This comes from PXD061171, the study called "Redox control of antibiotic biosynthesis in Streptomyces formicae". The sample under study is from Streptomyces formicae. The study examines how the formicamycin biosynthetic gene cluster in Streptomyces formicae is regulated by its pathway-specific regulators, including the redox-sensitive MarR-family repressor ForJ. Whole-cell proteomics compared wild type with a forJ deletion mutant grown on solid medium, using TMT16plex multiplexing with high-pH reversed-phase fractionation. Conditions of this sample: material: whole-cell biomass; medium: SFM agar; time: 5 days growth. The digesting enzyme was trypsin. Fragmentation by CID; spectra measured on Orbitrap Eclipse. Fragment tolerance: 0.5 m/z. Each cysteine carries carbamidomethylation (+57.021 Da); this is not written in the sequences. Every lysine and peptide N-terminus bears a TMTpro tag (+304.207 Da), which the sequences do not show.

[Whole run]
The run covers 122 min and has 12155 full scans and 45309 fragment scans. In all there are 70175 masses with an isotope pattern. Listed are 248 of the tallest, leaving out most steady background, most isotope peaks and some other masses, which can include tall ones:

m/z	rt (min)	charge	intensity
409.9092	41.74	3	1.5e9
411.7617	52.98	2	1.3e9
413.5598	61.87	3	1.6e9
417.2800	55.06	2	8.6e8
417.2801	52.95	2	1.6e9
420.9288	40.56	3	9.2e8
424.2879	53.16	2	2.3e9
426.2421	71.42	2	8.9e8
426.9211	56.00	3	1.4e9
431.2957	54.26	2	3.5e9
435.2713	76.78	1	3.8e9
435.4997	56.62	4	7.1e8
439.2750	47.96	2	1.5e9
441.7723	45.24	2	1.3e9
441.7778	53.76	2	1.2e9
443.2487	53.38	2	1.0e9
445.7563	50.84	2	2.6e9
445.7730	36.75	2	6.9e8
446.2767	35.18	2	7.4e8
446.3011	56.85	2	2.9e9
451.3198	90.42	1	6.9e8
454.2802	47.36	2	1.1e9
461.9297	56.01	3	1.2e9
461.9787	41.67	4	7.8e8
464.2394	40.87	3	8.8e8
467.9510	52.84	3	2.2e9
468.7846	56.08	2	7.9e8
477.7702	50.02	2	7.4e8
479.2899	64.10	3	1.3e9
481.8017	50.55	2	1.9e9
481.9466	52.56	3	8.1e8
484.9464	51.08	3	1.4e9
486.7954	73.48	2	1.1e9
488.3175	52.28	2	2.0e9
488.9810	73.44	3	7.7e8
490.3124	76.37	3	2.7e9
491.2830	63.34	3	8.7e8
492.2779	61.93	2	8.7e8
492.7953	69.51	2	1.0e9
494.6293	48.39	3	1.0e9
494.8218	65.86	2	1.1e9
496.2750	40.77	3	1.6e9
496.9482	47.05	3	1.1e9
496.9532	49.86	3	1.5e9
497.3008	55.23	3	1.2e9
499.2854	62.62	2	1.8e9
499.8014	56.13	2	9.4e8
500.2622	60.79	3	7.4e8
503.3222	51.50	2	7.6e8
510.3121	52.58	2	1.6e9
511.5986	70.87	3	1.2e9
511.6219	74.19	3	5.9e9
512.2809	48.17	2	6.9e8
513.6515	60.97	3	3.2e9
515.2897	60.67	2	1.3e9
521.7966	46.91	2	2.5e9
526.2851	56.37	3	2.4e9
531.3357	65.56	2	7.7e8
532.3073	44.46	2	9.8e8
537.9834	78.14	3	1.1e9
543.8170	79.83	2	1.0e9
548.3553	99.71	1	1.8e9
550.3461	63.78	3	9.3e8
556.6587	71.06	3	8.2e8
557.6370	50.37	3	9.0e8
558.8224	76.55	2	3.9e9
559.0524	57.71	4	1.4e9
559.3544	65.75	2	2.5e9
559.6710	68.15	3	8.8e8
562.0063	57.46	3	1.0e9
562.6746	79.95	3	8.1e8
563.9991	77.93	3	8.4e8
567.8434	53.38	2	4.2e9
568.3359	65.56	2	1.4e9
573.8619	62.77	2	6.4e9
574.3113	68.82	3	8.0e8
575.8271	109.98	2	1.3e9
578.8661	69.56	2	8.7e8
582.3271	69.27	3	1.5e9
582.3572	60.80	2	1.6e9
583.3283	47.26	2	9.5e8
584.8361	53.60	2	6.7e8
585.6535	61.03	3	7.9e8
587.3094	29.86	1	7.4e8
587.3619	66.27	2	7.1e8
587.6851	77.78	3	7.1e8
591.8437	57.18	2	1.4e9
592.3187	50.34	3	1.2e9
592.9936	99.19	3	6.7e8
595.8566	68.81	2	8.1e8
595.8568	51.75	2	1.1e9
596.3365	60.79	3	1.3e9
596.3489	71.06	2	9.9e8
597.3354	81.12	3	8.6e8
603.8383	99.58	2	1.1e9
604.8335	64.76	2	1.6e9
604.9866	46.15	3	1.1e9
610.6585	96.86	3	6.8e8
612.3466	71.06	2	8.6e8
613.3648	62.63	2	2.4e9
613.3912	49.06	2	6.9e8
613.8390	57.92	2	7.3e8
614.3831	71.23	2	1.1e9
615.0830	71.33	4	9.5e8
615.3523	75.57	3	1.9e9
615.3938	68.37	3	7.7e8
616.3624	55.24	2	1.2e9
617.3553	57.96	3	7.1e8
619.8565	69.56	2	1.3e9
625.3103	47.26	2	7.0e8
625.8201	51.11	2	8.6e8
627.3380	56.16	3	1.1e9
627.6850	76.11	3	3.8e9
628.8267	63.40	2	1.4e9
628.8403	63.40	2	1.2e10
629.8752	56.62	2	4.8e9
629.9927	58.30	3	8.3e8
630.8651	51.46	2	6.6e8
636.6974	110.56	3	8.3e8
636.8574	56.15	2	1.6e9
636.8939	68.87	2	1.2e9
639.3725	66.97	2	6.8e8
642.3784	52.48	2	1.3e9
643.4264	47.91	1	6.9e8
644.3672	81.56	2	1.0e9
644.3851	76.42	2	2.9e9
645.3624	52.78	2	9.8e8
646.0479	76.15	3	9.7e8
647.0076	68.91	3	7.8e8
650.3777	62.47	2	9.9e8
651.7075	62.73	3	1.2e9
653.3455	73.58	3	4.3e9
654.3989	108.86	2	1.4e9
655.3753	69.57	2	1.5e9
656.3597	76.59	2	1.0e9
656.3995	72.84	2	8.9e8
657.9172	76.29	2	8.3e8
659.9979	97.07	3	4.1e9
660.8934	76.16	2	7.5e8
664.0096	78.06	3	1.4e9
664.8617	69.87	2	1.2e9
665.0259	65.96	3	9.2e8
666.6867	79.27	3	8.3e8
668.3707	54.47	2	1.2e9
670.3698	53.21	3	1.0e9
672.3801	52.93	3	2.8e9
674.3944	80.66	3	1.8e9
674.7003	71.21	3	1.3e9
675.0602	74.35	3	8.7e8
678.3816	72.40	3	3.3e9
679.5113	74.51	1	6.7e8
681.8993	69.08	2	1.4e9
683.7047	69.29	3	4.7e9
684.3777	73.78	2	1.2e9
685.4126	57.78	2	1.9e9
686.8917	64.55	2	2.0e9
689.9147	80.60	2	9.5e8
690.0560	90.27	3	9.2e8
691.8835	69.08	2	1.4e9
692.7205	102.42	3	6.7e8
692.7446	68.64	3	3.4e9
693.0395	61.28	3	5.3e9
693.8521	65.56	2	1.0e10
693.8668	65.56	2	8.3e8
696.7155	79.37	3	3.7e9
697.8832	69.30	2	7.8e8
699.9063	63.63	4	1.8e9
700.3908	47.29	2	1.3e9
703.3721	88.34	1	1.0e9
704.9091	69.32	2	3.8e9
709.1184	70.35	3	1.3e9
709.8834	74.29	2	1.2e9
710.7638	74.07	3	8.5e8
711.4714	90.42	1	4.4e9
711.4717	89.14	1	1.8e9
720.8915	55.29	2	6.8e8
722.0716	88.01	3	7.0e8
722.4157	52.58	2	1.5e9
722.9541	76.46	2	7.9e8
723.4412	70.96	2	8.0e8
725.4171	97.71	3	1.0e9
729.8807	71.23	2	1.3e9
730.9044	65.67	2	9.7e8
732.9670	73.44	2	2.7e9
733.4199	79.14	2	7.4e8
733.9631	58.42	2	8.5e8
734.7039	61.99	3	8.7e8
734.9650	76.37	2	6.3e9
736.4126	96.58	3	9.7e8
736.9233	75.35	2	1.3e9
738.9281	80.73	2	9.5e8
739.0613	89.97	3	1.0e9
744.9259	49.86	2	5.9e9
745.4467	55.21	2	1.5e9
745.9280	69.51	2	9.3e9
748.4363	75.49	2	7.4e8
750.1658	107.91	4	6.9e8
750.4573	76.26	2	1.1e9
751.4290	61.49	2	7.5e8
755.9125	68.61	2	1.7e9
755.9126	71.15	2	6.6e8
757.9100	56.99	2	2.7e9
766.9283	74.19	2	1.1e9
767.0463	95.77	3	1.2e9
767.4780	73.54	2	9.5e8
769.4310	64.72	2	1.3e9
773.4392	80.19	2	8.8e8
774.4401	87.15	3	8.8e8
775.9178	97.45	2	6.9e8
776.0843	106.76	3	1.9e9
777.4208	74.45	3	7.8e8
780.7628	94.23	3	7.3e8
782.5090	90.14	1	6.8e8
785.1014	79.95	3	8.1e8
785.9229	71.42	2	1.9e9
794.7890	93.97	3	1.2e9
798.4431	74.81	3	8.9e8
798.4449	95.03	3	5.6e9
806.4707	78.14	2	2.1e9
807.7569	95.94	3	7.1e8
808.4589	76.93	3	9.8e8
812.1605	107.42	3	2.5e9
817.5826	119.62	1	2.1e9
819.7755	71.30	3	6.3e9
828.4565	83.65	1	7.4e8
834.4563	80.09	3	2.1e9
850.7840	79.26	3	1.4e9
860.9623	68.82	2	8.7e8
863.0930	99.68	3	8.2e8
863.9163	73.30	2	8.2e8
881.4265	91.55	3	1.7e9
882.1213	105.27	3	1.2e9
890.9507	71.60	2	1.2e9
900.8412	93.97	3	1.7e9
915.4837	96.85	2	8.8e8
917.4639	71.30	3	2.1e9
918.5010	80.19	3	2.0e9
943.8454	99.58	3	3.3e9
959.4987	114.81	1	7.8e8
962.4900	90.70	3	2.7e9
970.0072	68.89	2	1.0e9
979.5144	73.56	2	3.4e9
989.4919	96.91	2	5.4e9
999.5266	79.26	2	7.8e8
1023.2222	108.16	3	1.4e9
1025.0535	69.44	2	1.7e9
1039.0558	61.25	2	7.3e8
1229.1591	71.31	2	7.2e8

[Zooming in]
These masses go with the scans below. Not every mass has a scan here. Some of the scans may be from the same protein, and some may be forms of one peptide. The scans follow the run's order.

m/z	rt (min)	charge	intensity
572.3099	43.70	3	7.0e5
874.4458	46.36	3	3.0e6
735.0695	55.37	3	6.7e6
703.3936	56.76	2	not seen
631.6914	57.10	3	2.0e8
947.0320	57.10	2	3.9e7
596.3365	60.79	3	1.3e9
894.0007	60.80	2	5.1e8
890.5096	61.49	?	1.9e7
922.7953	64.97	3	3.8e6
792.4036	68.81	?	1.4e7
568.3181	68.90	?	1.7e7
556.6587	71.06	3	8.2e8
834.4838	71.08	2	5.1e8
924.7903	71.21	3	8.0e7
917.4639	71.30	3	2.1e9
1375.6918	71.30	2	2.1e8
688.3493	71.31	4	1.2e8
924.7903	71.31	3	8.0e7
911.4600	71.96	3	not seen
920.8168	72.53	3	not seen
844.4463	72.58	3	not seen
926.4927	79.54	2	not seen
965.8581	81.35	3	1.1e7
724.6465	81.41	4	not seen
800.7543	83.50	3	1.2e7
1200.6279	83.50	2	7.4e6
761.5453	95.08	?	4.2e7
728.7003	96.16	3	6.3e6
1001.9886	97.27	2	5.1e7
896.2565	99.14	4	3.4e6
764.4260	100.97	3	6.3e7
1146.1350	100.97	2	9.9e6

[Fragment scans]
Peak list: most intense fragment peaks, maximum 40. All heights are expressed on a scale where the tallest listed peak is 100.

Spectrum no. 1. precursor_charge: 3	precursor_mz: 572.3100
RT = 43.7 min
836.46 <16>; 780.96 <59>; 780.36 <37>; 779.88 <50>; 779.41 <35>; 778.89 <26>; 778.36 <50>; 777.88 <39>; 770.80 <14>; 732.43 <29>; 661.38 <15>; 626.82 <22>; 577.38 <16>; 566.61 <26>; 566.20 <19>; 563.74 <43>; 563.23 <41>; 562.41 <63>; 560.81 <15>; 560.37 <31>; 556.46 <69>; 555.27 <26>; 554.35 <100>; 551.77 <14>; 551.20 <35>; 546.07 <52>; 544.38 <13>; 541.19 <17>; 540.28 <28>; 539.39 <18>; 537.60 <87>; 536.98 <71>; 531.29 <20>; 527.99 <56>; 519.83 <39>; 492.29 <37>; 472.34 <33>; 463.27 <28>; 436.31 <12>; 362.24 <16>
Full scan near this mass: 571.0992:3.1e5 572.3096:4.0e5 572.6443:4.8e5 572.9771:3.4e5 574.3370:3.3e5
Top candidate: RGFSSGSAVVSGGSR [moderate, 75%]
From: Keratin, type II cytoskeletal 2 epidermal (KRT2, P35908, Homo sapiens) (or a close relative), a common contaminant, if the peptide is right
Identified fragments: 463.27: y5, 562.41: y6, 661.38: y7, 732.43: y8, 492.29: b7^2+, 527.99: b8^2+, 577.38: b9^2+, 626.82: b10^2+, 770.80: b14^2+, 544.38: y6-H2O, 566.61: parent-H2O^3+

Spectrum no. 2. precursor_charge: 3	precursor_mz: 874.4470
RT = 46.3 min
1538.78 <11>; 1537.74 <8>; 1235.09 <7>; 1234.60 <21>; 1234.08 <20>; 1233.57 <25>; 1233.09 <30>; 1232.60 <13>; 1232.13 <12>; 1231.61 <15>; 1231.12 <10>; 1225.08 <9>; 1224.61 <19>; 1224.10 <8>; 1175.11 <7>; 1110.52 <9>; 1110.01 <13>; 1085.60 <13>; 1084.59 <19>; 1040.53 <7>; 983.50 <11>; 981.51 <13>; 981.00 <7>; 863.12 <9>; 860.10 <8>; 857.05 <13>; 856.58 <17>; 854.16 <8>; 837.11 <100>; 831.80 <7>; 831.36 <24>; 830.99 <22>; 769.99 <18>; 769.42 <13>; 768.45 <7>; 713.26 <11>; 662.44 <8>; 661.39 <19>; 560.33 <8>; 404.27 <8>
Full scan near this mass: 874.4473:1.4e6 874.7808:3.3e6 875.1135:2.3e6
Top candidate: VNYSTNTPGQSQEHTGTQVRI [strong, 85%]
From: Alkaline phosphatase (KY5_4199c, A0A291QCJ4)
Identified fragments: 1040.53: y9, 1537.74: y14, 769.42: y14^2+, 404.27: b1, 768.45: b4, 983.50: b6, 1084.59: b7, 830.99: b20^3+, 1085.60: b7 iso1

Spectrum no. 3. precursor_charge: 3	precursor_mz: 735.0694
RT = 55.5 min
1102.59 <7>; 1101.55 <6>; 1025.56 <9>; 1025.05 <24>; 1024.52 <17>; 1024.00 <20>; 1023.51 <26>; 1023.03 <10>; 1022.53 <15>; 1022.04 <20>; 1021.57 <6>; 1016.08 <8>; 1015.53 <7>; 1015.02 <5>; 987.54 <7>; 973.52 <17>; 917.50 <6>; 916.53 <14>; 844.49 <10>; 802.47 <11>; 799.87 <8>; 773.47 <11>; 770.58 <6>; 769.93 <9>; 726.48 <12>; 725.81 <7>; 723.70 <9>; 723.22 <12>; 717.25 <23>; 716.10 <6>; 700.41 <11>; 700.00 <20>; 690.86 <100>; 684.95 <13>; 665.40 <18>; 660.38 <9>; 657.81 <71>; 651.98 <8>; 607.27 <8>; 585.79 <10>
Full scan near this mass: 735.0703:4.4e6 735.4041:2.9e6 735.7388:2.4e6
Top candidate: GGPGSIAEQSVNHKVD [very strong, 99%]
From: Alkaline phosphatase (KY5_4199c, A0A291QCJ4)
Identified fragments: 665.40: y3, 802.47: y4, 916.53: y5, 1015.53: y6, 1102.59: y7, 716.10: y10^2+, 660.38: b5, 773.47: b6, 973.52: b8, 1101.55: b9, 769.93: b13^2+, 657.81: b14^3+, 690.86: b15^3+, 585.79: b10-H2O^2+, 844.49: b7 or y13^2+, 917.50: y5 iso1

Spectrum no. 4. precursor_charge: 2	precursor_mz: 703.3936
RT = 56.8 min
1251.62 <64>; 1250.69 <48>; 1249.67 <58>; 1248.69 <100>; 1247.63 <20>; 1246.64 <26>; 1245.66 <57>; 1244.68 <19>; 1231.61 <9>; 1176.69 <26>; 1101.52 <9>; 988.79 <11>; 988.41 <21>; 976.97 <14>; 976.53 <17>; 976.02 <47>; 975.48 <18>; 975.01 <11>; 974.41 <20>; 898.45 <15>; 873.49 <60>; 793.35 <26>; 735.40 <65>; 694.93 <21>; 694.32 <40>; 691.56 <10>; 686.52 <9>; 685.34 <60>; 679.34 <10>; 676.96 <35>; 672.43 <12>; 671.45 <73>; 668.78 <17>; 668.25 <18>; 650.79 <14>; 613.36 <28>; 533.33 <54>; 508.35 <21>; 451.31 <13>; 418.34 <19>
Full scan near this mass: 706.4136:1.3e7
Top candidate: LDSDYGK [very strong, 99%]
From: Putative secreted protein (KY5_2805, A0A291Q8M6)
Identified fragments: 451.31: y1, 508.35: y2, 671.45: y3, 873.49: y5, 988.41: y6, 418.34: b1, 533.33: b2, 735.40: b4, 898.45: b5, 694.32: parent-H2O^2+, 672.43: y3 iso1

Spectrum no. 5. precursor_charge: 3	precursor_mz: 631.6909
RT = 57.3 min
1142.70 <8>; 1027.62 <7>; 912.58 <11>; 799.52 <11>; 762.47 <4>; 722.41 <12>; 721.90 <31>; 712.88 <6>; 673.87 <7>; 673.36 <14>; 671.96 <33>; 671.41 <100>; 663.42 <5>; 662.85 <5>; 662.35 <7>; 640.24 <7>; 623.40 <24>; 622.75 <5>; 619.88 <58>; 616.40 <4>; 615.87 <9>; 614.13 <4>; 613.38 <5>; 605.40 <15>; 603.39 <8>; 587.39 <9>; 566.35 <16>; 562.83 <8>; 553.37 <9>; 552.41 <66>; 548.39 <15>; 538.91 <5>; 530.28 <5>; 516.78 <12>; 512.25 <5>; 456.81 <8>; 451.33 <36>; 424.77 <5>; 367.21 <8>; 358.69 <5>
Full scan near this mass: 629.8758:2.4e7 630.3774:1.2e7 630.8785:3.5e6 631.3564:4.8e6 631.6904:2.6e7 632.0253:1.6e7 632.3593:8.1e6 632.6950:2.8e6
Top candidate: PAGTPALDDQATK [very strong, 99%]
From: Alkaline phosphatase (KY5_4199c, A0A291QCJ4)
Identified fragments: 451.33: y1, 552.41: y2, 623.40: y3, 530.28: b3, 799.52: b6, 912.58: b7, 456.81: b7^2+, 1027.62: b8, 1142.70: b9, 671.41: b11^2+, 721.90: b12^2+, 605.40: y3-H2O, 538.91: y7-H2O^2+, 673.36: y10-H2O^2+, 512.25: b3-H2O, 613.38: b4-H2O, 562.83: b9-H2O^2+, 662.35: b11-H2O^2+, 712.88: b12-H2O^2+, 603.39: a4, 553.37: y2 iso1

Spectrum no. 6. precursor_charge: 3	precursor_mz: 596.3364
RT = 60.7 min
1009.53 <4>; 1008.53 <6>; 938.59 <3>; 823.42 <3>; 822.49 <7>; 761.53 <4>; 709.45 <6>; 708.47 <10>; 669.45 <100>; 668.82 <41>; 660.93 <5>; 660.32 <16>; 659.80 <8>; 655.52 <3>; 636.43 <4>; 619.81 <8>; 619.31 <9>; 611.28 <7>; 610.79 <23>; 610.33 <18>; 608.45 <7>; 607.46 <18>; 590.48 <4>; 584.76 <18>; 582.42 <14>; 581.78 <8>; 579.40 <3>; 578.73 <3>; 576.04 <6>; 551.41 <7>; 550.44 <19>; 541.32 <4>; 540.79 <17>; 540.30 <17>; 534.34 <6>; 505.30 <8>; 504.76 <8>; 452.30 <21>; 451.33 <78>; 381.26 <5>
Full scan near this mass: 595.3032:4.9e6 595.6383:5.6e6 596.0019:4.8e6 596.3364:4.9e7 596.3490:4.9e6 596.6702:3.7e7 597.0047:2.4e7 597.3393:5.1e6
Top candidate: SAASGSGWATGVK [very strong, 99%]
From: Alkaline phosphatase (KY5_4199c, A0A291QCJ4)
Identified fragments: 451.33: y1, 550.44: y2, 607.46: y3, 708.47: y4, 534.34: b3, 822.49: b7, 1008.53: b8, 504.76: b8^2+, 540.30: b9^2+, 619.31: b11^2+, 668.82: b12^2+, 761.53: y5-H2O, 581.78: b10-H2O^2+, 610.33: b11-H2O^2+, 659.80: b12-H2O^2+, 452.30: y1 iso1, 551.41: y2 iso1, 608.45: y3 iso1, 709.45: y4 iso1, 823.42: b7 iso1, 1009.53: b8 iso1

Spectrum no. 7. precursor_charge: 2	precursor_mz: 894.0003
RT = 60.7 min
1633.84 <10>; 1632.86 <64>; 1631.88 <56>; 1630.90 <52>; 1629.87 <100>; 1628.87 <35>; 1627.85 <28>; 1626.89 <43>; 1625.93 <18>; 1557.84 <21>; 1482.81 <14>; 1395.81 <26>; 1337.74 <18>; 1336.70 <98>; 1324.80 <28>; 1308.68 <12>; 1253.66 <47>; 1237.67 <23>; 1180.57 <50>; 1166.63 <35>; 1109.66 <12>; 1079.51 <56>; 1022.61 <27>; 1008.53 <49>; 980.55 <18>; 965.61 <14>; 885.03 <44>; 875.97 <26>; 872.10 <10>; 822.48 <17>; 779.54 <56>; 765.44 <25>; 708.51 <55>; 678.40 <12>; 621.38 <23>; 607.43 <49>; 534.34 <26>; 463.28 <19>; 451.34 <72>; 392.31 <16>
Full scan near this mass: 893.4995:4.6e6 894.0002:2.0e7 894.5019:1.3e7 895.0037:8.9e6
The same neutral mass as scan 6, at another charge and at about the same time. The peaks in common include scan 6's b3, b7, b8, y1, y3 and y4.
Top candidate: SAASGSGWATGVK [very strong, 99%]
From: Alkaline phosphatase (KY5_4199c, A0A291QCJ4)
Identified fragments: 451.34: y1, 607.43: y3, 708.51: y4, 779.54: y5, 965.61: y6, 1022.61: y7, 1109.66: y8, 1166.63: y9, 1253.66: y10, 1324.80: y11, 1395.81: y12, 392.31: b1, 463.28: b2, 534.34: b3, 621.38: b4, 678.40: b5, 765.44: b6, 822.48: b7, 1008.53: b8, 1079.51: b9, 1180.57: b10, 1237.67: b11, 1336.70: b12, 980.55: a8, 1308.68: a12, 885.03: parent-H2O^2+, 1337.74: b12 iso1

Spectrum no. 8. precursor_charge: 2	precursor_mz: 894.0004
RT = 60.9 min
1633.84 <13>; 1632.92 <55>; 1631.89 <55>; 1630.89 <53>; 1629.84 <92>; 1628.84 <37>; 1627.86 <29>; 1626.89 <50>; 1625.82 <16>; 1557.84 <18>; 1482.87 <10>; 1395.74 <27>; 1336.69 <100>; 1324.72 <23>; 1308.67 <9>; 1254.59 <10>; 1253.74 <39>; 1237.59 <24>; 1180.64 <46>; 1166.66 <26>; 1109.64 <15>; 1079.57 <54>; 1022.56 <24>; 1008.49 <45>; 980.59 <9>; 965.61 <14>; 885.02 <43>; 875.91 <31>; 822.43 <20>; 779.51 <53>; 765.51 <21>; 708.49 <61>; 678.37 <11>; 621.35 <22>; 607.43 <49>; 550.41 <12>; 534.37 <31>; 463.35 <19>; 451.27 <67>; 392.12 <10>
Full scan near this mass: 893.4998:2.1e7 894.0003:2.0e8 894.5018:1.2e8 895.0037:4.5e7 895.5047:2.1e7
Same precursor as scan 7 and at about the same time. Shared peaks include that scan's y5, y6, y7, y8, y9, y10, y11 and y12.
Top candidate: SAASGSGWATGVK [very strong, 99%]
From: Alkaline phosphatase (KY5_4199c, A0A291QCJ4)
Identified fragments: 451.27: y1, 550.41: y2, 607.43: y3, 708.49: y4, 779.51: y5, 965.61: y6, 1022.56: y7, 1109.64: y8, 1166.66: y9, 1253.74: y10, 1324.72: y11, 1395.74: y12, 392.12: b1, 463.35: b2, 534.37: b3, 621.35: b4, 678.37: b5, 765.51: b6, 822.43: b7, 1008.49: b8, 1079.57: b9, 1180.64: b10, 1237.59: b11, 1336.69: b12, 980.59: a8, 1308.67: a12, 885.02: parent-H2O^2+, 1254.59: y10 iso1

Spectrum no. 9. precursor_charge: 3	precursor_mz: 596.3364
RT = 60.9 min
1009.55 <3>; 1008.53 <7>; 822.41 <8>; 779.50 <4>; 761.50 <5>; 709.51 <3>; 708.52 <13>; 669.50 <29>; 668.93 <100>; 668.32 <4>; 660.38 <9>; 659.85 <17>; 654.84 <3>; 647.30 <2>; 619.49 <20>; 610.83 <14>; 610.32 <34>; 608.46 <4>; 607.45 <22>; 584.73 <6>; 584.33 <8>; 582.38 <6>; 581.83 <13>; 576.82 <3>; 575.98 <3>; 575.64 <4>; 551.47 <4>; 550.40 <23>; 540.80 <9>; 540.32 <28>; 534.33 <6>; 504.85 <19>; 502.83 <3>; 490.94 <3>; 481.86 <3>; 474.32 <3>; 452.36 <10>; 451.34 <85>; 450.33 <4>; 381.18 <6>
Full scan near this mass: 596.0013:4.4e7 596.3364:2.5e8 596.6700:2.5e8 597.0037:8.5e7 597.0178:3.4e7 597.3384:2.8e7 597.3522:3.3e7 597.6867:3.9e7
Same precursor as scan 6 and at about the same time. Shared peaks include scan 6's b8^2+, b9^2+, b11^2+, b12^2+, y1, y2, y3 and y4.
Top candidate: SAASGSGWATGVK [very strong, 99%]
From: Alkaline phosphatase (KY5_4199c, A0A291QCJ4)
Identified fragments: 451.34: y1, 550.40: y2, 607.45: y3, 708.52: y4, 779.50: y5, 534.33: b3, 822.41: b7, 1008.53: b8, 504.85: b8^2+, 540.32: b9^2+, 619.49: b11^2+, 668.93: b12^2+, 761.50: y5-H2O, 474.32: y6-H2O^2+, 502.83: y7-H2O^2+, 660.38: b5-H2O, 581.83: b10-H2O^2+, 610.32: b11-H2O^2+, 659.85: b12-H2O^2+, 452.36: y1 iso1, 551.47: y2 iso1, 608.46: y3 iso1, 709.51: y4 iso1, 1009.55: b8 iso1

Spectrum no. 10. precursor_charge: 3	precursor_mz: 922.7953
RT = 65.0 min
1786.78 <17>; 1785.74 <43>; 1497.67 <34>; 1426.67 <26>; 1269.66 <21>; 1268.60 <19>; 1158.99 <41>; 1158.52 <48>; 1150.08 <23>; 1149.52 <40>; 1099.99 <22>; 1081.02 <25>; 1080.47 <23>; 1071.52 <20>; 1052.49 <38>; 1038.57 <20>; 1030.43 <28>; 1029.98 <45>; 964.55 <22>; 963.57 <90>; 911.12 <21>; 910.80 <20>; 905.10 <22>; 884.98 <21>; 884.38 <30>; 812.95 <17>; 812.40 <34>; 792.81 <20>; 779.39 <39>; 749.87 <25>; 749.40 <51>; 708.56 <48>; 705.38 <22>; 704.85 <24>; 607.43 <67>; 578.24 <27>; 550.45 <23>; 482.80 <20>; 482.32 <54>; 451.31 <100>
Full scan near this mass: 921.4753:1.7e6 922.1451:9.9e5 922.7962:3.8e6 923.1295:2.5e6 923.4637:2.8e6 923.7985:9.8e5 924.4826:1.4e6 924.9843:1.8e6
Compared with scan 6, the neutral mass is about 979.38 Da heavier. Shared peaks include scan 6's y1, y2, y3 and y4. Shifted by that mass, divided by the ion's charge: that scan's b9^2+ to 1029.98 (b18^2+ here), b12^2+ to 1158.52 (b21^2+ here).
Top candidate: DGTPDYVTDSAASGSGW(+15.99)ATGVK [strong, 90%]
From: Alkaline phosphatase (KY5_4199c, A0A291QCJ4)
Identified fragments: 451.31: y1, 550.45: y2, 607.43: y3, 708.56: y4, 779.39: y5, 1038.57: y7, 1269.66: y10, 578.24: b3, 1052.49: b7, 1268.60: b9, 1426.67: b11, 1497.67: b12, 749.40: b12^2+, 792.81: b13^2+, 1785.74: b16, 1029.98: b18^2+, 1080.47: b19^2+, 1158.52: b21^2+, 963.57: y6-H2O, 704.85: b11-H2O^2+, 812.40: b14-H2O^2+, 884.38: b16-H2O^2+, 1071.52: b19-H2O^2+, 1099.99: b20-H2O^2+, 1149.52: b21-H2O^2+, 1786.78: b16 iso1

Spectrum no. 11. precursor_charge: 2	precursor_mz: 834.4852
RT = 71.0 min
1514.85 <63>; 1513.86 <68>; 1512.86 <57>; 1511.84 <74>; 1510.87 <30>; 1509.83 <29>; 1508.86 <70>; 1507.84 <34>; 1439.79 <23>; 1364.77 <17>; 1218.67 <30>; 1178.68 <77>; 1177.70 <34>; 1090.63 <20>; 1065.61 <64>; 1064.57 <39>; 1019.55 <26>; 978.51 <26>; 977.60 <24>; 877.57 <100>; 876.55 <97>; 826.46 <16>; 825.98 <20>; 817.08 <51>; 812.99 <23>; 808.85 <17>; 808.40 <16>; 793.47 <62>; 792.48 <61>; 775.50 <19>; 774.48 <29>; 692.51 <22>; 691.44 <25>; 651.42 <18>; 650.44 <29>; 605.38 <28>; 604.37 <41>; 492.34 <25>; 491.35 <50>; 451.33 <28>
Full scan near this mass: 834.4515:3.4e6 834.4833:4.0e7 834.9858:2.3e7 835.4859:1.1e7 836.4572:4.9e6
Top candidate: WLSTPEAQK [very strong, 99%]
From: Molybdenum ABC transporter, periplasmic molybdenum-binding protein ModA (KY5_2512c, A0A291Q6W7)
Identified fragments: 451.33: y1, 650.44: y3, 876.55: y5, 977.60: y6, 1064.57: y7, 1177.70: y8, 491.35: b1, 604.37: b2, 691.44: b3, 792.48: b4, 774.48: b4-H2O, 826.46: parent-NH3^2+, 775.50: b4-H2O iso1

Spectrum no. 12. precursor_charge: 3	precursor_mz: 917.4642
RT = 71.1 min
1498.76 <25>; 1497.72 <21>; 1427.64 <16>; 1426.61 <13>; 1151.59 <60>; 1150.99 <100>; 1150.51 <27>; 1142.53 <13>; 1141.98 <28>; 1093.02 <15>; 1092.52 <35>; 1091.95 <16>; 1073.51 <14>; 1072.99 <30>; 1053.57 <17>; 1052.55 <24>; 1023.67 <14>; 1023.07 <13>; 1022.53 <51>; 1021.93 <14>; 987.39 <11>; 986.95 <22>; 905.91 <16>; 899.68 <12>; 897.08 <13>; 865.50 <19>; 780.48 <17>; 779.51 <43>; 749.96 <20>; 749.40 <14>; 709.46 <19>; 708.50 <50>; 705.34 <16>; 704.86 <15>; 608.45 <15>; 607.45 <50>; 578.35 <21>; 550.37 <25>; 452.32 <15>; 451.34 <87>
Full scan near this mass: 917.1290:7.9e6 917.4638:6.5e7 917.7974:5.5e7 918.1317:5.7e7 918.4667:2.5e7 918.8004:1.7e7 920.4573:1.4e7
Relative to scan 10, this peptide measures about 15.99 Da lighter. The peaks in common include that scan's b11, b12, b12^2+, y1, y2, y3, y4 and y5. Moved by the same mass, divided by the ion's charge: scan 10's b18^2+ to 1021.93, b21^2+ to 1150.99, y7 to 1022.53.
Top candidate: DGTPDYVTDSAASGSGWATGVK [very strong, 99%]
From: Alkaline phosphatase (KY5_4199c, A0A291QCJ4)
Identified fragments: 451.34: y1, 550.37: y2, 607.45: y3, 708.50: y4, 779.51: y5, 1022.53: y7, 899.68: y16^2+, 578.35: b3, 1052.55: b7, 1426.61: b11, 1497.72: b12, 749.40: b12^2+, 1021.93: b18^2+, 1150.99: b21^2+, 704.86: b11-H2O^2+, 1091.95: b20-H2O^2+, 452.32: y1 iso1, 608.45: y3 iso1, 709.46: y4 iso1, 780.48: y5 iso1, 1053.57: b7 iso1

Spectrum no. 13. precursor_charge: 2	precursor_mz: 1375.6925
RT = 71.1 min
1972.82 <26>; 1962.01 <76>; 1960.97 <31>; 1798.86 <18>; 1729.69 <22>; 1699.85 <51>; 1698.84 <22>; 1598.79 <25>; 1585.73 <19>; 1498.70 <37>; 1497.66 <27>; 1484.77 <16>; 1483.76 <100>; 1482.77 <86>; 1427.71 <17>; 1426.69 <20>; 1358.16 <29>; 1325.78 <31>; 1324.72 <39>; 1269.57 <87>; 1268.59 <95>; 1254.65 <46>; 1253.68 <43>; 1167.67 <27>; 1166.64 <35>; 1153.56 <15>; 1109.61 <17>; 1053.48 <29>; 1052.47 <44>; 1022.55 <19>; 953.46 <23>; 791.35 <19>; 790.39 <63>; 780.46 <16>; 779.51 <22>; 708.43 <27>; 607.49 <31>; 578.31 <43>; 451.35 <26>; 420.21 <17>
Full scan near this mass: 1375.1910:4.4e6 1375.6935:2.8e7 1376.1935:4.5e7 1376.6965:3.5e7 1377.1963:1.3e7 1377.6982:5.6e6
The same neutral mass as scan 12, at another charge and at about the same time. The peaks in common include that scan's b7, b11, b12, y1, y3, y4, y5 and y7.
Top candidate: DGTPDYVTDSAASGSGWATGVK [very strong, 99%]
From: Alkaline phosphatase (KY5_4199c, A0A291QCJ4)
Identified fragments: 451.35: y1, 607.49: y3, 708.43: y4, 779.51: y5, 1022.55: y7, 1109.61: y8, 1166.64: y9, 1253.68: y10, 1324.72: y11, 1482.77: y13, 1698.84: y15, 1960.97: y17, 420.21: b1, 578.31: b3, 790.39: b5, 953.46: b6, 1052.47: b7, 1153.56: b8, 1268.59: b9, 1426.69: b11, 1497.66: b12, 791.35: b5 iso1, 1053.48: b7 iso1, 1167.67: y9 iso1, 1269.57: b9 iso1, 1325.78: y11 iso1, 1427.71: b11 iso1

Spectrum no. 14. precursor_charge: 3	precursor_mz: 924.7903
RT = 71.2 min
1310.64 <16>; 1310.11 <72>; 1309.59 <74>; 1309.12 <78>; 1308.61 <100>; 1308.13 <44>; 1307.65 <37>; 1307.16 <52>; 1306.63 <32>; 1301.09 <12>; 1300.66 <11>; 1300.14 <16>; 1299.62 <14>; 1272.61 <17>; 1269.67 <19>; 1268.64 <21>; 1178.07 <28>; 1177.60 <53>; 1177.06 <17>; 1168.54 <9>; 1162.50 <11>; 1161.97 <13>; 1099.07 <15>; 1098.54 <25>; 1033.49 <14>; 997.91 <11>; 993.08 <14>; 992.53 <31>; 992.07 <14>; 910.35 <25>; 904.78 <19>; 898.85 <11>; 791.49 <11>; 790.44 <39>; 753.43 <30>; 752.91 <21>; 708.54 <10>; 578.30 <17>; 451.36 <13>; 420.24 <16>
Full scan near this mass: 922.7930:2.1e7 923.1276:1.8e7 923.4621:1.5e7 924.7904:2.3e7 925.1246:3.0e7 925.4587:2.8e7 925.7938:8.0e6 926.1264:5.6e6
Top candidate: no peptide assigned

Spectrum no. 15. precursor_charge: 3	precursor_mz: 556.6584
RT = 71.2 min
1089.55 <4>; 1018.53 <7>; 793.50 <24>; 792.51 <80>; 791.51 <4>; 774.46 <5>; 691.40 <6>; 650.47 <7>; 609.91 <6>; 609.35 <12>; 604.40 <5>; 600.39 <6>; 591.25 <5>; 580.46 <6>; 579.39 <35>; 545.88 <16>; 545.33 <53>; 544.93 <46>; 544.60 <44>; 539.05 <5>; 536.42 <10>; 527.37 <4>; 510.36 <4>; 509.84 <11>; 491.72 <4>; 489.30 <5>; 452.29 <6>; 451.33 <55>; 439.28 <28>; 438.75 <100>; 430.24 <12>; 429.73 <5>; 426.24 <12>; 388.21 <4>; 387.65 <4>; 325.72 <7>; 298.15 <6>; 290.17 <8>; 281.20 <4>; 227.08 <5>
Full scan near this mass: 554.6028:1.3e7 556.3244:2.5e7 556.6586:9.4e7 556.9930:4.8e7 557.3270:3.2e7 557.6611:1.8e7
Same neutral mass as scan 11, in a different charge state and at about the same time. Shared peaks include that scan's b2, b3, b4, y1 and y3.
Top candidate: WLSTPEAQK [very strong, 99%]
From: Molybdenum ABC transporter, periplasmic molybdenum-binding protein ModA (KY5_2512c, A0A291Q6W7)
Identified fragments: 451.33: y1, 579.39: y2, 290.17: y2^2+, 650.47: y3, 325.72: y3^2+, 438.75: y5^2+, 489.30: y6^2+, 604.40: b2, 691.40: b3, 792.51: b4, 1018.53: b6, 509.84: b6^2+, 1089.55: b7, 545.33: b7^2+, 609.35: b8^2+, 429.73: y5-H2O^2+, 774.46: b4-H2O, 536.42: b7-H2O^2+, 600.39: b8-H2O^2+, 452.29: y1 iso1, 793.50: b4 iso1

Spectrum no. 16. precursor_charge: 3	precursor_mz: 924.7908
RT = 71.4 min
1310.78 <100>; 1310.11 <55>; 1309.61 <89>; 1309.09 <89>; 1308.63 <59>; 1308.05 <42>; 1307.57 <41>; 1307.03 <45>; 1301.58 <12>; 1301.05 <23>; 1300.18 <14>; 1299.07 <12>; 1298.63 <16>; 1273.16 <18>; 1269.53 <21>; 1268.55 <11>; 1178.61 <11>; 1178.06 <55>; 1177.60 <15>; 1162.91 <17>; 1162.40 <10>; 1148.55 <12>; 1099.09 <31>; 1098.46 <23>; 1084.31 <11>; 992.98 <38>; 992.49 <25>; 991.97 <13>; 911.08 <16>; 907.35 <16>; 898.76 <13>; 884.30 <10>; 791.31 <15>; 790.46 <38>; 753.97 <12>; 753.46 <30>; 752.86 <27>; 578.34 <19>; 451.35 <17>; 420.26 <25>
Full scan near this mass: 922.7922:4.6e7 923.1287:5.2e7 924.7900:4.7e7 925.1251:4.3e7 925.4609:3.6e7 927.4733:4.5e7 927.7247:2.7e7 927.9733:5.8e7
Top candidate: not identified

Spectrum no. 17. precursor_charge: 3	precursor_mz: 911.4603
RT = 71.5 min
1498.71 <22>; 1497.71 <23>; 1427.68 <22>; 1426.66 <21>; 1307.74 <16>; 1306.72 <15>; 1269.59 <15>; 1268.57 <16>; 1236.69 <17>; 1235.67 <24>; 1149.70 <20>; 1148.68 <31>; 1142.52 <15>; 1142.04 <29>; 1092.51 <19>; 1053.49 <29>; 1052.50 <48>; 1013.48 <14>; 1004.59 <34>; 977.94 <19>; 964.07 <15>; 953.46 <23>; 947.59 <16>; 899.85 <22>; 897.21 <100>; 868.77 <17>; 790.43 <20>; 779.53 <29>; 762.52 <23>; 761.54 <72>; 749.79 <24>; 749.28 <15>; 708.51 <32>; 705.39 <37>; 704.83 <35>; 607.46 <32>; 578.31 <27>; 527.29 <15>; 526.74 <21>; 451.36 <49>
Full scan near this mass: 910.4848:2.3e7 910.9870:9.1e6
Top candidate: no reliable match

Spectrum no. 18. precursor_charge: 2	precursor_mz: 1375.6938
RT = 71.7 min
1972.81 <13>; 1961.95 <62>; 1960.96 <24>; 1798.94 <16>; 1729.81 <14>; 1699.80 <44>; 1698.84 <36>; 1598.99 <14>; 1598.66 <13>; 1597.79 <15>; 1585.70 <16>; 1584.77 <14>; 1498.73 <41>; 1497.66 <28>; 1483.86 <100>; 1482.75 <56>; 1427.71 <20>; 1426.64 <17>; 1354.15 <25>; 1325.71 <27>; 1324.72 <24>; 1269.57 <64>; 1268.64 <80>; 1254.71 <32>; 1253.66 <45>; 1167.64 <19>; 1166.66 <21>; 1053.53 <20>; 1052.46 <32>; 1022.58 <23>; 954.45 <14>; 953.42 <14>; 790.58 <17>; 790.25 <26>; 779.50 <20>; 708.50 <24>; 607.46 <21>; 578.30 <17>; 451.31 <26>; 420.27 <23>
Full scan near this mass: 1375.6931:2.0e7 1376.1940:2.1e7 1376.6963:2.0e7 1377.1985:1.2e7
The same neutral mass as scan 12, at another charge. Shared peaks include that scan's b7, b11, b12, y1, y3, y4, y5 and y7.
Top candidate: DGTPDYVTDSAASGSGWATGVK [very strong, 99%]
From: Alkaline phosphatase (KY5_4199c, A0A291QCJ4)
Identified fragments: 451.31: y1, 607.46: y3, 708.50: y4, 779.50: y5, 1022.58: y7, 1166.66: y9, 1253.66: y10, 1324.72: y11, 1482.75: y13, 1597.79: y14, 1698.84: y15, 1960.96: y17, 420.27: b1, 578.30: b3, 790.25: b5, 953.42: b6, 1052.46: b7, 1268.64: b9, 1426.64: b11, 1497.66: b12, 1584.77: b13, 1053.53: b7 iso1, 1167.64: y9 iso1, 1254.71: y10 iso1, 1269.57: b9 iso1, 1585.70: b13 iso1, 1598.66: y14 iso1, 1699.80: y15 iso1

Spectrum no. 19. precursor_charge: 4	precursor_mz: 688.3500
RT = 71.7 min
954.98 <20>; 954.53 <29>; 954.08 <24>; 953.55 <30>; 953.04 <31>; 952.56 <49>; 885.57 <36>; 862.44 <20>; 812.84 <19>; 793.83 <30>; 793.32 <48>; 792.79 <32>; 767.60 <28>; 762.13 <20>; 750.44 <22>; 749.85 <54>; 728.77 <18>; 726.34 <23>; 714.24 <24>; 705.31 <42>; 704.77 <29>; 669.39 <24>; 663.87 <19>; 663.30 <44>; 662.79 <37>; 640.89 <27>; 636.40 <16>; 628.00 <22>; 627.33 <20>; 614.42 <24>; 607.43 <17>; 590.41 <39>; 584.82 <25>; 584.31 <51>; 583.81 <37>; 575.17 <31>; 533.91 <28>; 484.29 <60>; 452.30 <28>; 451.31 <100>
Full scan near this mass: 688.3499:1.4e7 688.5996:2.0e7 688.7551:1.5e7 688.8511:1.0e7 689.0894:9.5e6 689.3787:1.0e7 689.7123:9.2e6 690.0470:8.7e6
The same neutral mass as scan 12, in a different charge state. Shared peaks include scan 12's b12^2+, y1 and y3.
Top candidate: DGTPDYVTDSAASGSGWATGVK [strong, 90%]
From: Alkaline phosphatase (KY5_4199c, A0A291QCJ4)
Identified fragments: 451.31: y1, 607.43: y3, 583.81: y9^2+, 627.33: y10^2+, 663.30: y11^2+, 714.24: b11^2+, 749.85: b12^2+, 793.32: b13^2+, 452.30: y1 iso1

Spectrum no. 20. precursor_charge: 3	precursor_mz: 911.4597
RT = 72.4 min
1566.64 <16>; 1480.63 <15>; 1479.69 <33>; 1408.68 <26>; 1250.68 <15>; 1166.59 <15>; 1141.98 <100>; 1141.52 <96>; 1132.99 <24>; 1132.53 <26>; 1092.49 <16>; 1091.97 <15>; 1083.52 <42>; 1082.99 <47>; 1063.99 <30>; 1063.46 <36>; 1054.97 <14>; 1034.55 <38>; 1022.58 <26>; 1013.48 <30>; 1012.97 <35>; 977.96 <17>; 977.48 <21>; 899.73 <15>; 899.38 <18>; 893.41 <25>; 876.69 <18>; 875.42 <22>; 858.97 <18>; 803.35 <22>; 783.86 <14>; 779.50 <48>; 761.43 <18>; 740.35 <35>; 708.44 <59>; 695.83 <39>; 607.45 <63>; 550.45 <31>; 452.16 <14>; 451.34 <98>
Top candidate: DGT(-18.01)PDYVTDSAASGSGWATGVK [weak, 40%] / D(-18.01)GTPDYVTDSAASGSGWATGVK [very weak, 20%] / DGTPD(-18.01)YVTDSAASGSGWATGVK [very weak, 20%]
Same sequence; the site is what is uncertain.
From: Alkaline phosphatase (KY5_4199c, A0A291QCJ4), if the peptide is right
Identified fragments (best match): 451.34: y1, 550.45: y2, 607.45: y3, 708.44: y4, 779.50: y5, 1022.58: y7, 1166.59: y9, 899.38: y16^2+, 1034.55: b7, 1250.68: b9, 1408.68: b11, 1479.69: b12, 740.35: b12^2+, 1566.64: b13, 783.86: b13^2+, 977.48: b17^2+, 1012.97: b18^2+, 1063.46: b19^2+, 1092.49: b20^2+, 1141.98: b21^2+, 761.43: y5-H2O, 695.83: b11-H2O^2+, 803.35: b14-H2O^2+, 875.42: b16-H2O^2+, 1082.99: b20-H2O^2+, 1132.53: b21-H2O^2+, 1054.97: b19-H2O^2+ or b19-NH3^2+, 452.16: y1 iso1, 1480.63: b12 iso1

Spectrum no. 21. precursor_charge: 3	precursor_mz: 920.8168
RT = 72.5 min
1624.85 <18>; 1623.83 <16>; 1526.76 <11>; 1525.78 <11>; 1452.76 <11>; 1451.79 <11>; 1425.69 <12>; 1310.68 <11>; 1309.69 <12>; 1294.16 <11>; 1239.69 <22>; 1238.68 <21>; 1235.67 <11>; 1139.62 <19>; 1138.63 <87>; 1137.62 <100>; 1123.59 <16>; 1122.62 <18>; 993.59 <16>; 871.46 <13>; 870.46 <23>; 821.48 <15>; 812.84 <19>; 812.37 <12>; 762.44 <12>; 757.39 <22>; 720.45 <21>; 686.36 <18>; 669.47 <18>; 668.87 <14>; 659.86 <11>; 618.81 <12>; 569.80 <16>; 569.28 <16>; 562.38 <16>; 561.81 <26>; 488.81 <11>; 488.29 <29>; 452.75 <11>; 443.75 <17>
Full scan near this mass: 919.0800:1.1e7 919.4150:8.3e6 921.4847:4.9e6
Top candidate: ATGSVTTAELTDATPAVLASHATDR [very strong, 99%]
From: Alkaline phosphatase (KY5_4199c, A0A291QCJ4)
Identified fragments: 686.36: y6, 757.39: y7, 870.46: y8, 1137.62: y11, 569.28: y11^2+, 1238.68: y12, 1309.69: y13, 1525.78: y15, 720.45: b5, 821.48: b6, 993.59: b8, 1122.62: b9, 561.81: b9^2+, 1235.67: b10, 1451.79: b12, 1623.83: b14, 812.84: b14^2+, 1294.16: b24^2+, 871.46: y8 iso1, 1123.59: b9 iso1, 1138.63: y11 iso1, 1310.68: y13 iso1, 1452.76: b12 iso1, 1526.76: y15 iso1, 1624.85: b14 iso1

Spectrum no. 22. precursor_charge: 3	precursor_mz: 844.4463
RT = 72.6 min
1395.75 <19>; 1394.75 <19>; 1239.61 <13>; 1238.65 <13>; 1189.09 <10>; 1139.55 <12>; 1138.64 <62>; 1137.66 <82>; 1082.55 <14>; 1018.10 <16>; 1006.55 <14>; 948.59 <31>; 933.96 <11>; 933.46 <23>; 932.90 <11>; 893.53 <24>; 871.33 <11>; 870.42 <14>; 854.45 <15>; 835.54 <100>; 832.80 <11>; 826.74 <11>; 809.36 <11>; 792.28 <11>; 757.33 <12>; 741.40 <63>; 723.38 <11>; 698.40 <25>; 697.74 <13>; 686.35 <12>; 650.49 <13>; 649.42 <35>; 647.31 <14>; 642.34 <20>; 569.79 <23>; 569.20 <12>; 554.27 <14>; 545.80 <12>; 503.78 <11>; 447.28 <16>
Compared with scan 21, this peptide measures about 229.11 Da lighter. The peaks in common include that scan's y6, y7, y8, y11 and y12. Moved by the same mass, divided by the ion's charge: scan 21's b9 to 893.53 (b6 here), b9^2+ to 447.28 (b6^2+ here), b10 to 1006.55 (b7 here), b14 to 1394.75 (b11 here).
Top candidate: SVTTAELTDATPAVLASHATDR [strong, 90%]
From: Alkaline phosphatase (KY5_4199c, A0A291QCJ4)
Identified fragments: 686.35: y6, 757.33: y7, 870.42: y8, 1137.66: y11, 569.79: y11^2+, 1238.65: y12, 893.53: b6, 447.28: b6^2+, 1006.55: b7, 1394.75: b11, 697.74: b11^2+, 1138.64: y11 iso1, 1395.75: b11 iso1

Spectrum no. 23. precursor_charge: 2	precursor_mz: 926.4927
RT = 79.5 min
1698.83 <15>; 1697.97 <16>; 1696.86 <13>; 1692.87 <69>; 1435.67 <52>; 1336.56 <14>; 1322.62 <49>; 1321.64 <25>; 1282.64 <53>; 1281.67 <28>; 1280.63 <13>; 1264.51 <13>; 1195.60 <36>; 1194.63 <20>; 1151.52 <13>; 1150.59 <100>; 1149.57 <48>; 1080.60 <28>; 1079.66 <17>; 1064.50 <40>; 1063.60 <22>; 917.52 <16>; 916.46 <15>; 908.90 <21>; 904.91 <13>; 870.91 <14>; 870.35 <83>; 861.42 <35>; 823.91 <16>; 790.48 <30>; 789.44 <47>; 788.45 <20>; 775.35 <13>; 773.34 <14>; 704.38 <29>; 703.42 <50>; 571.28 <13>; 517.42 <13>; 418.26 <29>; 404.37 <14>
Top candidate: LIGDGMGDSEITLAR [very strong, 99%]
From: Alkaline phosphatase (KY5_4199c, A0A291QCJ4)
Identified fragments: 789.44: y7, 1149.57: y11, 1264.51: y12, 1321.64: y13, 418.26: b1, 703.42: b4, 1063.60: b8, 1150.59: b9, 917.52: parent-H2O^2+, 704.38: b4 iso1, 790.48: y7 iso1, 1151.52: b9 iso1

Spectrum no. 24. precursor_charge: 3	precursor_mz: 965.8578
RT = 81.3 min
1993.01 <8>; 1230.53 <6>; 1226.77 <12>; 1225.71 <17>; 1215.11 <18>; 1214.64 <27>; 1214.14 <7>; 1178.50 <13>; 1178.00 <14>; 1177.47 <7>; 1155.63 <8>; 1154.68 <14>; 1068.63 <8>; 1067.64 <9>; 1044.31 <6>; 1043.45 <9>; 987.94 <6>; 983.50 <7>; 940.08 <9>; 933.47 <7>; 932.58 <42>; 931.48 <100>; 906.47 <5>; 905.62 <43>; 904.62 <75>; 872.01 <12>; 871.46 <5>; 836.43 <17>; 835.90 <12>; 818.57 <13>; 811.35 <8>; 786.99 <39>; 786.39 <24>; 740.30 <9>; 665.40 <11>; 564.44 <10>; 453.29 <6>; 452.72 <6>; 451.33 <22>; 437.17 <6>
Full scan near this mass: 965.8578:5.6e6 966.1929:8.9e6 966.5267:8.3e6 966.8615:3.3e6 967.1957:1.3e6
Top candidate: VDAVEIPDDQNAVASYPAATLK [strong, 90%]
From: Molybdenum ABC transporter, periplasmic molybdenum-binding protein ModA (KY5_2512c, A0A291Q6W7)
Identified fragments: 451.33: y1, 564.44: y2, 665.40: y3, 904.62: y6, 452.72: y6^2+, 1067.64: y7, 1154.68: y8, 1225.71: y9, 983.50: y16^2+, 818.57: b5, 931.48: b6, 786.39: b12^2+, 835.90: b13^2+, 871.46: b14^2+, 1214.14: b21-H2O^2+, 905.62: y6 iso1, 932.58: b6 iso1, 1155.63: y8 iso1, 1226.77: y9 iso1

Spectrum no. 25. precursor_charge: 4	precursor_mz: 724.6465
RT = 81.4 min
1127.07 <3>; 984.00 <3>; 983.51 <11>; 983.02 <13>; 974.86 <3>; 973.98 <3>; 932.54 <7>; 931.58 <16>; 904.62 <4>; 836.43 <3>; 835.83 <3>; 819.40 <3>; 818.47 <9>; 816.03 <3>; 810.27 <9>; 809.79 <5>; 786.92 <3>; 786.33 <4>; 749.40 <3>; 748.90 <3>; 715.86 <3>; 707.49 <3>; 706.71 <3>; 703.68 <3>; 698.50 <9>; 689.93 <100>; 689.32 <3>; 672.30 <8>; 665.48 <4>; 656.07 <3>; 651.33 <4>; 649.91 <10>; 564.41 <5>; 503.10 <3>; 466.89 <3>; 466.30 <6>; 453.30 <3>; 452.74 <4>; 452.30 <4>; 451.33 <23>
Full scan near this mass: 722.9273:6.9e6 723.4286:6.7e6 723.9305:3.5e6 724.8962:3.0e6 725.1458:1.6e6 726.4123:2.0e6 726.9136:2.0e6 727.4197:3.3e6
The same neutral mass as scan 24, at another charge and at about the same time. The peaks in common include scan 24's b5, b6, y1, y2, y3, y6 and y16^2+.
Top candidate: VDAVEIPDDQNAVASYPAATLK [strong, 90%]
From: Molybdenum ABC transporter, periplasmic molybdenum-binding protein ModA (KY5_2512c, A0A291Q6W7)
Identified fragments: 451.33: y1, 564.41: y2, 665.48: y3, 904.62: y6, 698.50: y11^2+, 983.02: y16^2+, 818.47: b5, 931.58: b6, 452.30: y1 iso1, 932.54: b6 iso1

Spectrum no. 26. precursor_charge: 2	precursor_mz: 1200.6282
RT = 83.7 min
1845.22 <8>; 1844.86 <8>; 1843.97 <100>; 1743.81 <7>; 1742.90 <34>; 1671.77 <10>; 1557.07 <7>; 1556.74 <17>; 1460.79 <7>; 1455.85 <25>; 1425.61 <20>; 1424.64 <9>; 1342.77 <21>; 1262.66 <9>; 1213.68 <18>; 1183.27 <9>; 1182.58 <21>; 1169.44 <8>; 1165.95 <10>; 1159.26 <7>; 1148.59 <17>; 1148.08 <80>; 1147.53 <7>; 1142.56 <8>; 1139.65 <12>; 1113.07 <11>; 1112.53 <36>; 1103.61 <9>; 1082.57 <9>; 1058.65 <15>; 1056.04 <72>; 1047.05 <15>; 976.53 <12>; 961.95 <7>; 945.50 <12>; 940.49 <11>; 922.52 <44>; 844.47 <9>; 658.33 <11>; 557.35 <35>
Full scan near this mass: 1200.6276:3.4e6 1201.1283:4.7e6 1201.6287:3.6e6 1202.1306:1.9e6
Top candidate: GYATGSVTTAELTDATPAVLAS [strong, 90%]
From: Alkaline phosphatase (KY5_4199c, A0A291QCJ4)
Identified fragments: 557.35: y6, 658.33: y7, 844.47: y9, 945.50: y10, 1058.65: y11, 1460.79: y15, 940.49: b7, 1142.56: b9, 1213.68: b10, 1342.77: b11, 1455.85: b12, 1556.74: b13, 1671.77: b14, 1742.90: b15, 1843.97: b16, 922.52: b7-H2O, 1743.81: b15 iso1, 1844.86: b16 iso1

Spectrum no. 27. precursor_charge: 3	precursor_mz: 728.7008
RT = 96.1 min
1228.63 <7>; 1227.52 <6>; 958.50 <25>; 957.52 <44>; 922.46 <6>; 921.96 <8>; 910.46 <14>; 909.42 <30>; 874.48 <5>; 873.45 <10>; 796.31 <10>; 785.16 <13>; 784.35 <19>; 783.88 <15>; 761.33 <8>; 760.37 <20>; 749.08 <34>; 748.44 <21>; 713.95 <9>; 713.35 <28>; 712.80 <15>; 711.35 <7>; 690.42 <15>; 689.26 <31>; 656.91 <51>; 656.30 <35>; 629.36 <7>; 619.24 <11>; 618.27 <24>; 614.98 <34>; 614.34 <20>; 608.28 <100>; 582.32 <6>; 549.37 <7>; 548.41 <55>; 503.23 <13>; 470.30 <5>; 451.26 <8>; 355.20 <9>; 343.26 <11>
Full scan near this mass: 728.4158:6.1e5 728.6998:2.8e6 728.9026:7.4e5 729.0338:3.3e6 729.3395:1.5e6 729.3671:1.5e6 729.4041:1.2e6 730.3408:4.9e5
Top candidate: FFADTAPWALAADCPAR [very strong, 99%]
From: Protein export cytoplasm protein SecA ATPase RNA helicase (KY5_6428c, A0A291QIW2)
Identified fragments: 343.26: y3, 503.23: y4, 618.27: y5, 689.26: y6, 760.37: y7, 873.45: y8, 1227.52: y11, 614.34: y11^2+, 957.52: b6, 656.30: b9^2+, 713.35: b10^2+, 748.44: b11^2+, 783.88: b12^2+, 582.32: b2-NH3, 619.24: y5 iso1, 690.42: y6 iso1, 761.33: y7 iso1, 874.48: y8 iso1, 958.50: b6 iso1

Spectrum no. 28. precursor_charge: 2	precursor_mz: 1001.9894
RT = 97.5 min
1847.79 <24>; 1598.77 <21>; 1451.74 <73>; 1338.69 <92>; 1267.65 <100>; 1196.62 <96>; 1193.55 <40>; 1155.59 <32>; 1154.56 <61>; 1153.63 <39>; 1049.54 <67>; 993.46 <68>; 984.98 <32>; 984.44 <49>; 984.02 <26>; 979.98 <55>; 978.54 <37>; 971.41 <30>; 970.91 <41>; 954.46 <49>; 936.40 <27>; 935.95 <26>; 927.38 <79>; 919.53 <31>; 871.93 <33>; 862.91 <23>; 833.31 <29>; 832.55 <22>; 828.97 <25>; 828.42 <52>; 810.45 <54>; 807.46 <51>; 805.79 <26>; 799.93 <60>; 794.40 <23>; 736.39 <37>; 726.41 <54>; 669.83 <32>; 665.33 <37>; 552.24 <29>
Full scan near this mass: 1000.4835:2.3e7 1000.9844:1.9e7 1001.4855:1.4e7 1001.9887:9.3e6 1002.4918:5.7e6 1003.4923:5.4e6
Top candidate: GFDADPAAFAALM(+15.99)GSEL [very strong, 99%]
From: TerD domain-containing protein (KY5_5934c, A0A291QH69)
Identified fragments: 552.24: y5, 665.33: y6, 736.39: y7, 807.46: y8, 954.46: y9, 1193.55: y12, 810.45: b5, 978.54: b7, 1049.54: b8, 1196.62: b9, 1267.65: b10, 1338.69: b11, 1451.74: b12, 1598.77: b13, 936.40: y9-H2O, 993.46: parent-H2O^2+

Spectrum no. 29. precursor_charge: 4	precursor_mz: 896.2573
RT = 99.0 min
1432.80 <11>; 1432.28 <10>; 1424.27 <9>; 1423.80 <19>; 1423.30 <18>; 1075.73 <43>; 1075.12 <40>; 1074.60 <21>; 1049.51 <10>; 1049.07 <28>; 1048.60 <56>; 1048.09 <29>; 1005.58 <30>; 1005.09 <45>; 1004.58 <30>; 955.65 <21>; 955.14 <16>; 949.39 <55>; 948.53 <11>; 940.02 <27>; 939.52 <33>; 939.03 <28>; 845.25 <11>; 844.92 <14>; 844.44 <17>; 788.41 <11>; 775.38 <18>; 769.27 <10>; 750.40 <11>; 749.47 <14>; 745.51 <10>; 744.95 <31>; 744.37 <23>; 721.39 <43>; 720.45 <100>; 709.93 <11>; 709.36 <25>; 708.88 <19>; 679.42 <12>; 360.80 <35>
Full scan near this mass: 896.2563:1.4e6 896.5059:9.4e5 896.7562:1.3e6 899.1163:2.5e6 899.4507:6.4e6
Top candidate: QQPPTNAVAIVLDGSVLSAPAVNTTIPDGK [weak, 60%]
From: Protein-export membrane protein SecD (KY5_0190c, A0A291Q132), if the peptide is right
Identified fragments: 720.45: y4, 360.80: y4^2+, 708.88: y11^2+, 744.37: y12^2+, 844.44: y14^2+, 1423.80: b11, 948.53: b16^2+, 1004.58: b17^2+, 1048.09: b18^2+, 1432.28: b26^2+, 939.03: b16-H2O^2+, 1074.60: b19-H2O^2+, 721.39: y4 iso1

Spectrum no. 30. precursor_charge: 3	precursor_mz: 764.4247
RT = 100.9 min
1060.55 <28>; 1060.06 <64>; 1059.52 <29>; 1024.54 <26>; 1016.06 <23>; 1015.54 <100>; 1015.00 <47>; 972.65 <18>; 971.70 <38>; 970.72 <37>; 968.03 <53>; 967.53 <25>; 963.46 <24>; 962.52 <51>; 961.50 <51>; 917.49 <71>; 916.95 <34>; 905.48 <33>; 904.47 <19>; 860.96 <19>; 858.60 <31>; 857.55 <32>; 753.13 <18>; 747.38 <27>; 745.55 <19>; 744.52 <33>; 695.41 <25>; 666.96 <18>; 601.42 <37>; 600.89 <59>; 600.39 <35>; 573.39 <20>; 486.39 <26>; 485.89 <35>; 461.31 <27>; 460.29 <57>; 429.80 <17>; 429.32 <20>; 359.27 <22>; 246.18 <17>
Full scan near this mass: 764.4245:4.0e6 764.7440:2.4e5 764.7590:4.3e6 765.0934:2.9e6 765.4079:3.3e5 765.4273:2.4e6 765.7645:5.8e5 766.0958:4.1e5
Top candidate: NVILLIGDGMGDSEITLAR [very strong, 99%]
From: Alkaline phosphatase (KY5_4199c, A0A291QCJ4)
Identified fragments: 246.18: y2, 359.27: y3, 460.29: y4, 573.39: y5, 904.47: y8, 961.50: y9, 744.52: b4, 857.55: b5, 429.32: b5^2+, 970.72: b6, 600.39: b9^2+, 916.95: b15^2+, 1059.52: b18^2+, 745.55: b4 iso1

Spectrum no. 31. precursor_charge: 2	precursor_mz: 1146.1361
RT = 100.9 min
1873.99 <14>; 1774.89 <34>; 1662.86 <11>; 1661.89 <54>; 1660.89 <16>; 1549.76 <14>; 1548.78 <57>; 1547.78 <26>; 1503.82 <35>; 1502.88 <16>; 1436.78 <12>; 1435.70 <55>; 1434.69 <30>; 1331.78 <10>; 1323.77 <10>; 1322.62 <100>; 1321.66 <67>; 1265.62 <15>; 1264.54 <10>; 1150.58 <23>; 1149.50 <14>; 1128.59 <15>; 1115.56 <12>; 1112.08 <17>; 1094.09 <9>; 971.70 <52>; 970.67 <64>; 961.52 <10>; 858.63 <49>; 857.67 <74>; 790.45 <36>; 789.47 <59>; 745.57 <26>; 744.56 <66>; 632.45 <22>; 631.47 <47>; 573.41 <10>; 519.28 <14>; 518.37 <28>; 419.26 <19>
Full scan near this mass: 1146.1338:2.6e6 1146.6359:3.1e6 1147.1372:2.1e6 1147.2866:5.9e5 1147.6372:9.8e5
The same neutral mass as scan 30, at another charge and at about the same time. Shared peaks include scan 30's b4, b5, b6, y5 and y9.
Top candidate: NVILLIGDGMGDSEITLAR [very strong, 99%]
From: Alkaline phosphatase (KY5_4199c, A0A291QCJ4)
Identified fragments: 573.41: y5, 789.47: y7, 961.52: y9, 1149.50: y11, 1264.54: y12, 1321.66: y13, 1434.69: y14, 1547.78: y15, 1660.89: y16, 419.26: b1, 518.37: b2, 631.47: b3, 744.56: b4, 857.67: b5, 970.67: b6, 1502.88: b12, 632.45: b3 iso1, 745.57: b4 iso1, 790.45: y7 iso1, 858.63: b5 iso1

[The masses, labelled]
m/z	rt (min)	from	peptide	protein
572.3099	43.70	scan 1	RGFSSGSAVVSGGSR (uncertain)	KRT2 of Homo sapiens (or a close relative), a contaminant, if the peptide is right
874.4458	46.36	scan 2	VNYSTNTPGQSQEHTGTQVRI	Alkaline phosphatase (A0A291QCJ4)
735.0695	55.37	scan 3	GGPGSIAEQSVNHKVD	Alkaline phosphatase (A0A291QCJ4)
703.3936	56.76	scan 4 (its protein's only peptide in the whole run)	LDSDYGK	Putative secreted protein (A0A291Q8M6) (rests on one peptide)
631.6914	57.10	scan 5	PAGTPALDDQATK	Alkaline phosphatase (A0A291QCJ4)
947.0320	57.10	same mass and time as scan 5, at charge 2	PAGTPALDDQATK	Alkaline phosphatase (A0A291QCJ4)
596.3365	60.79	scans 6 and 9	SAASGSGWATGVK	Alkaline phosphatase (A0A291QCJ4)
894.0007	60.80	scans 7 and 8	SAASGSGWATGVK	Alkaline phosphatase (A0A291QCJ4)
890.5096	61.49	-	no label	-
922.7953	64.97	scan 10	DGTPDYVTDSAASGSGW(+15.99)ATGVK	Alkaline phosphatase (A0A291QCJ4)
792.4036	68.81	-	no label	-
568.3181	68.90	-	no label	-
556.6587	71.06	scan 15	WLSTPEAQK	Molybdenum ABC transporter, periplasmic molybdenum-binding protein ModA (A0A291Q6W7)
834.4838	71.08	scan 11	WLSTPEAQK	Molybdenum ABC transporter, periplasmic molybdenum-binding protein ModA (A0A291Q6W7)
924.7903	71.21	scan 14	no label	-
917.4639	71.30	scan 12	DGTPDYVTDSAASGSGWATGVK	Alkaline phosphatase (A0A291QCJ4)
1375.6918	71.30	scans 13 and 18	DGTPDYVTDSAASGSGWATGVK	Alkaline phosphatase (A0A291QCJ4)
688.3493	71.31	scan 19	DGTPDYVTDSAASGSGWATGVK	Alkaline phosphatase (A0A291QCJ4)
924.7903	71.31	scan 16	no label	-
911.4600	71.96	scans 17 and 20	DGT(-18.01)PDYVTDSAASGSGWATGVK (only a guess)	Alkaline phosphatase (A0A291QCJ4), if the peptide is right
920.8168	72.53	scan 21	ATGSVTTAELTDATPAVLASHATDR	Alkaline phosphatase (A0A291QCJ4)
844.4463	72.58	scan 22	SVTTAELTDATPAVLASHATDR	Alkaline phosphatase (A0A291QCJ4)
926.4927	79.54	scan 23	LIGDGMGDSEITLAR	Alkaline phosphatase (A0A291QCJ4)
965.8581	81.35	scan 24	VDAVEIPDDQNAVASYPAATLK	Molybdenum ABC transporter, periplasmic molybdenum-binding protein ModA (A0A291Q6W7)
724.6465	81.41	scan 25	VDAVEIPDDQNAVASYPAATLK	Molybdenum ABC transporter, periplasmic molybdenum-binding protein ModA (A0A291Q6W7)
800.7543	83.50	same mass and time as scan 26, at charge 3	GYATGSVTTAELTDATPAVLAS	Alkaline phosphatase (A0A291QCJ4)
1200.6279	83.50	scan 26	GYATGSVTTAELTDATPAVLAS	Alkaline phosphatase (A0A291QCJ4)
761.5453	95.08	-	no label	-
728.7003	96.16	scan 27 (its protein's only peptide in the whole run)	FFADTAPWALAADCPAR	Protein export cytoplasm protein SecA ATPase RNA helicase (A0A291QIW2) (rests on one peptide)
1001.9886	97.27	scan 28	GFDADPAAFAALM(+15.99)GSEL	TerD domain-containing protein (A0A291QH69)
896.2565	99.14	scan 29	QQPPTNAVAIVLDGSVLSAPAVNTTIPDGK (uncertain)	Protein-export membrane protein SecD (A0A291Q132), if the peptide is right
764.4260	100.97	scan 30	NVILLIGDGMGDSEITLAR	Alkaline phosphatase (A0A291QCJ4)
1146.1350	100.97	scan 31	NVILLIGDGMGDSEITLAR	Alkaline phosphatase (A0A291QCJ4)

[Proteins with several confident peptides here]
- Scans 2, 3, 5, 6, 7, 8, 9, 10, 12, 13, 18, 19, 21, 22, 23, 26, 30 and 31: 10 peptides of Alkaline phosphatase (KY5_4199c, A0A291QCJ4). These scans cover residues 53-71, 100-121, 148-174, 193-208, 298-310 and 411-431 of its 461 residues. Scan 20 may belong here too.
- Scans 11, 15, 24 and 25: 2 peptides of Molybdenum ABC transporter, periplasmic molybdenum-binding protein ModA (KY5_2512c, A0A291Q6W7). These scans cover residues 212-233 and 247-255 of its 265 residues.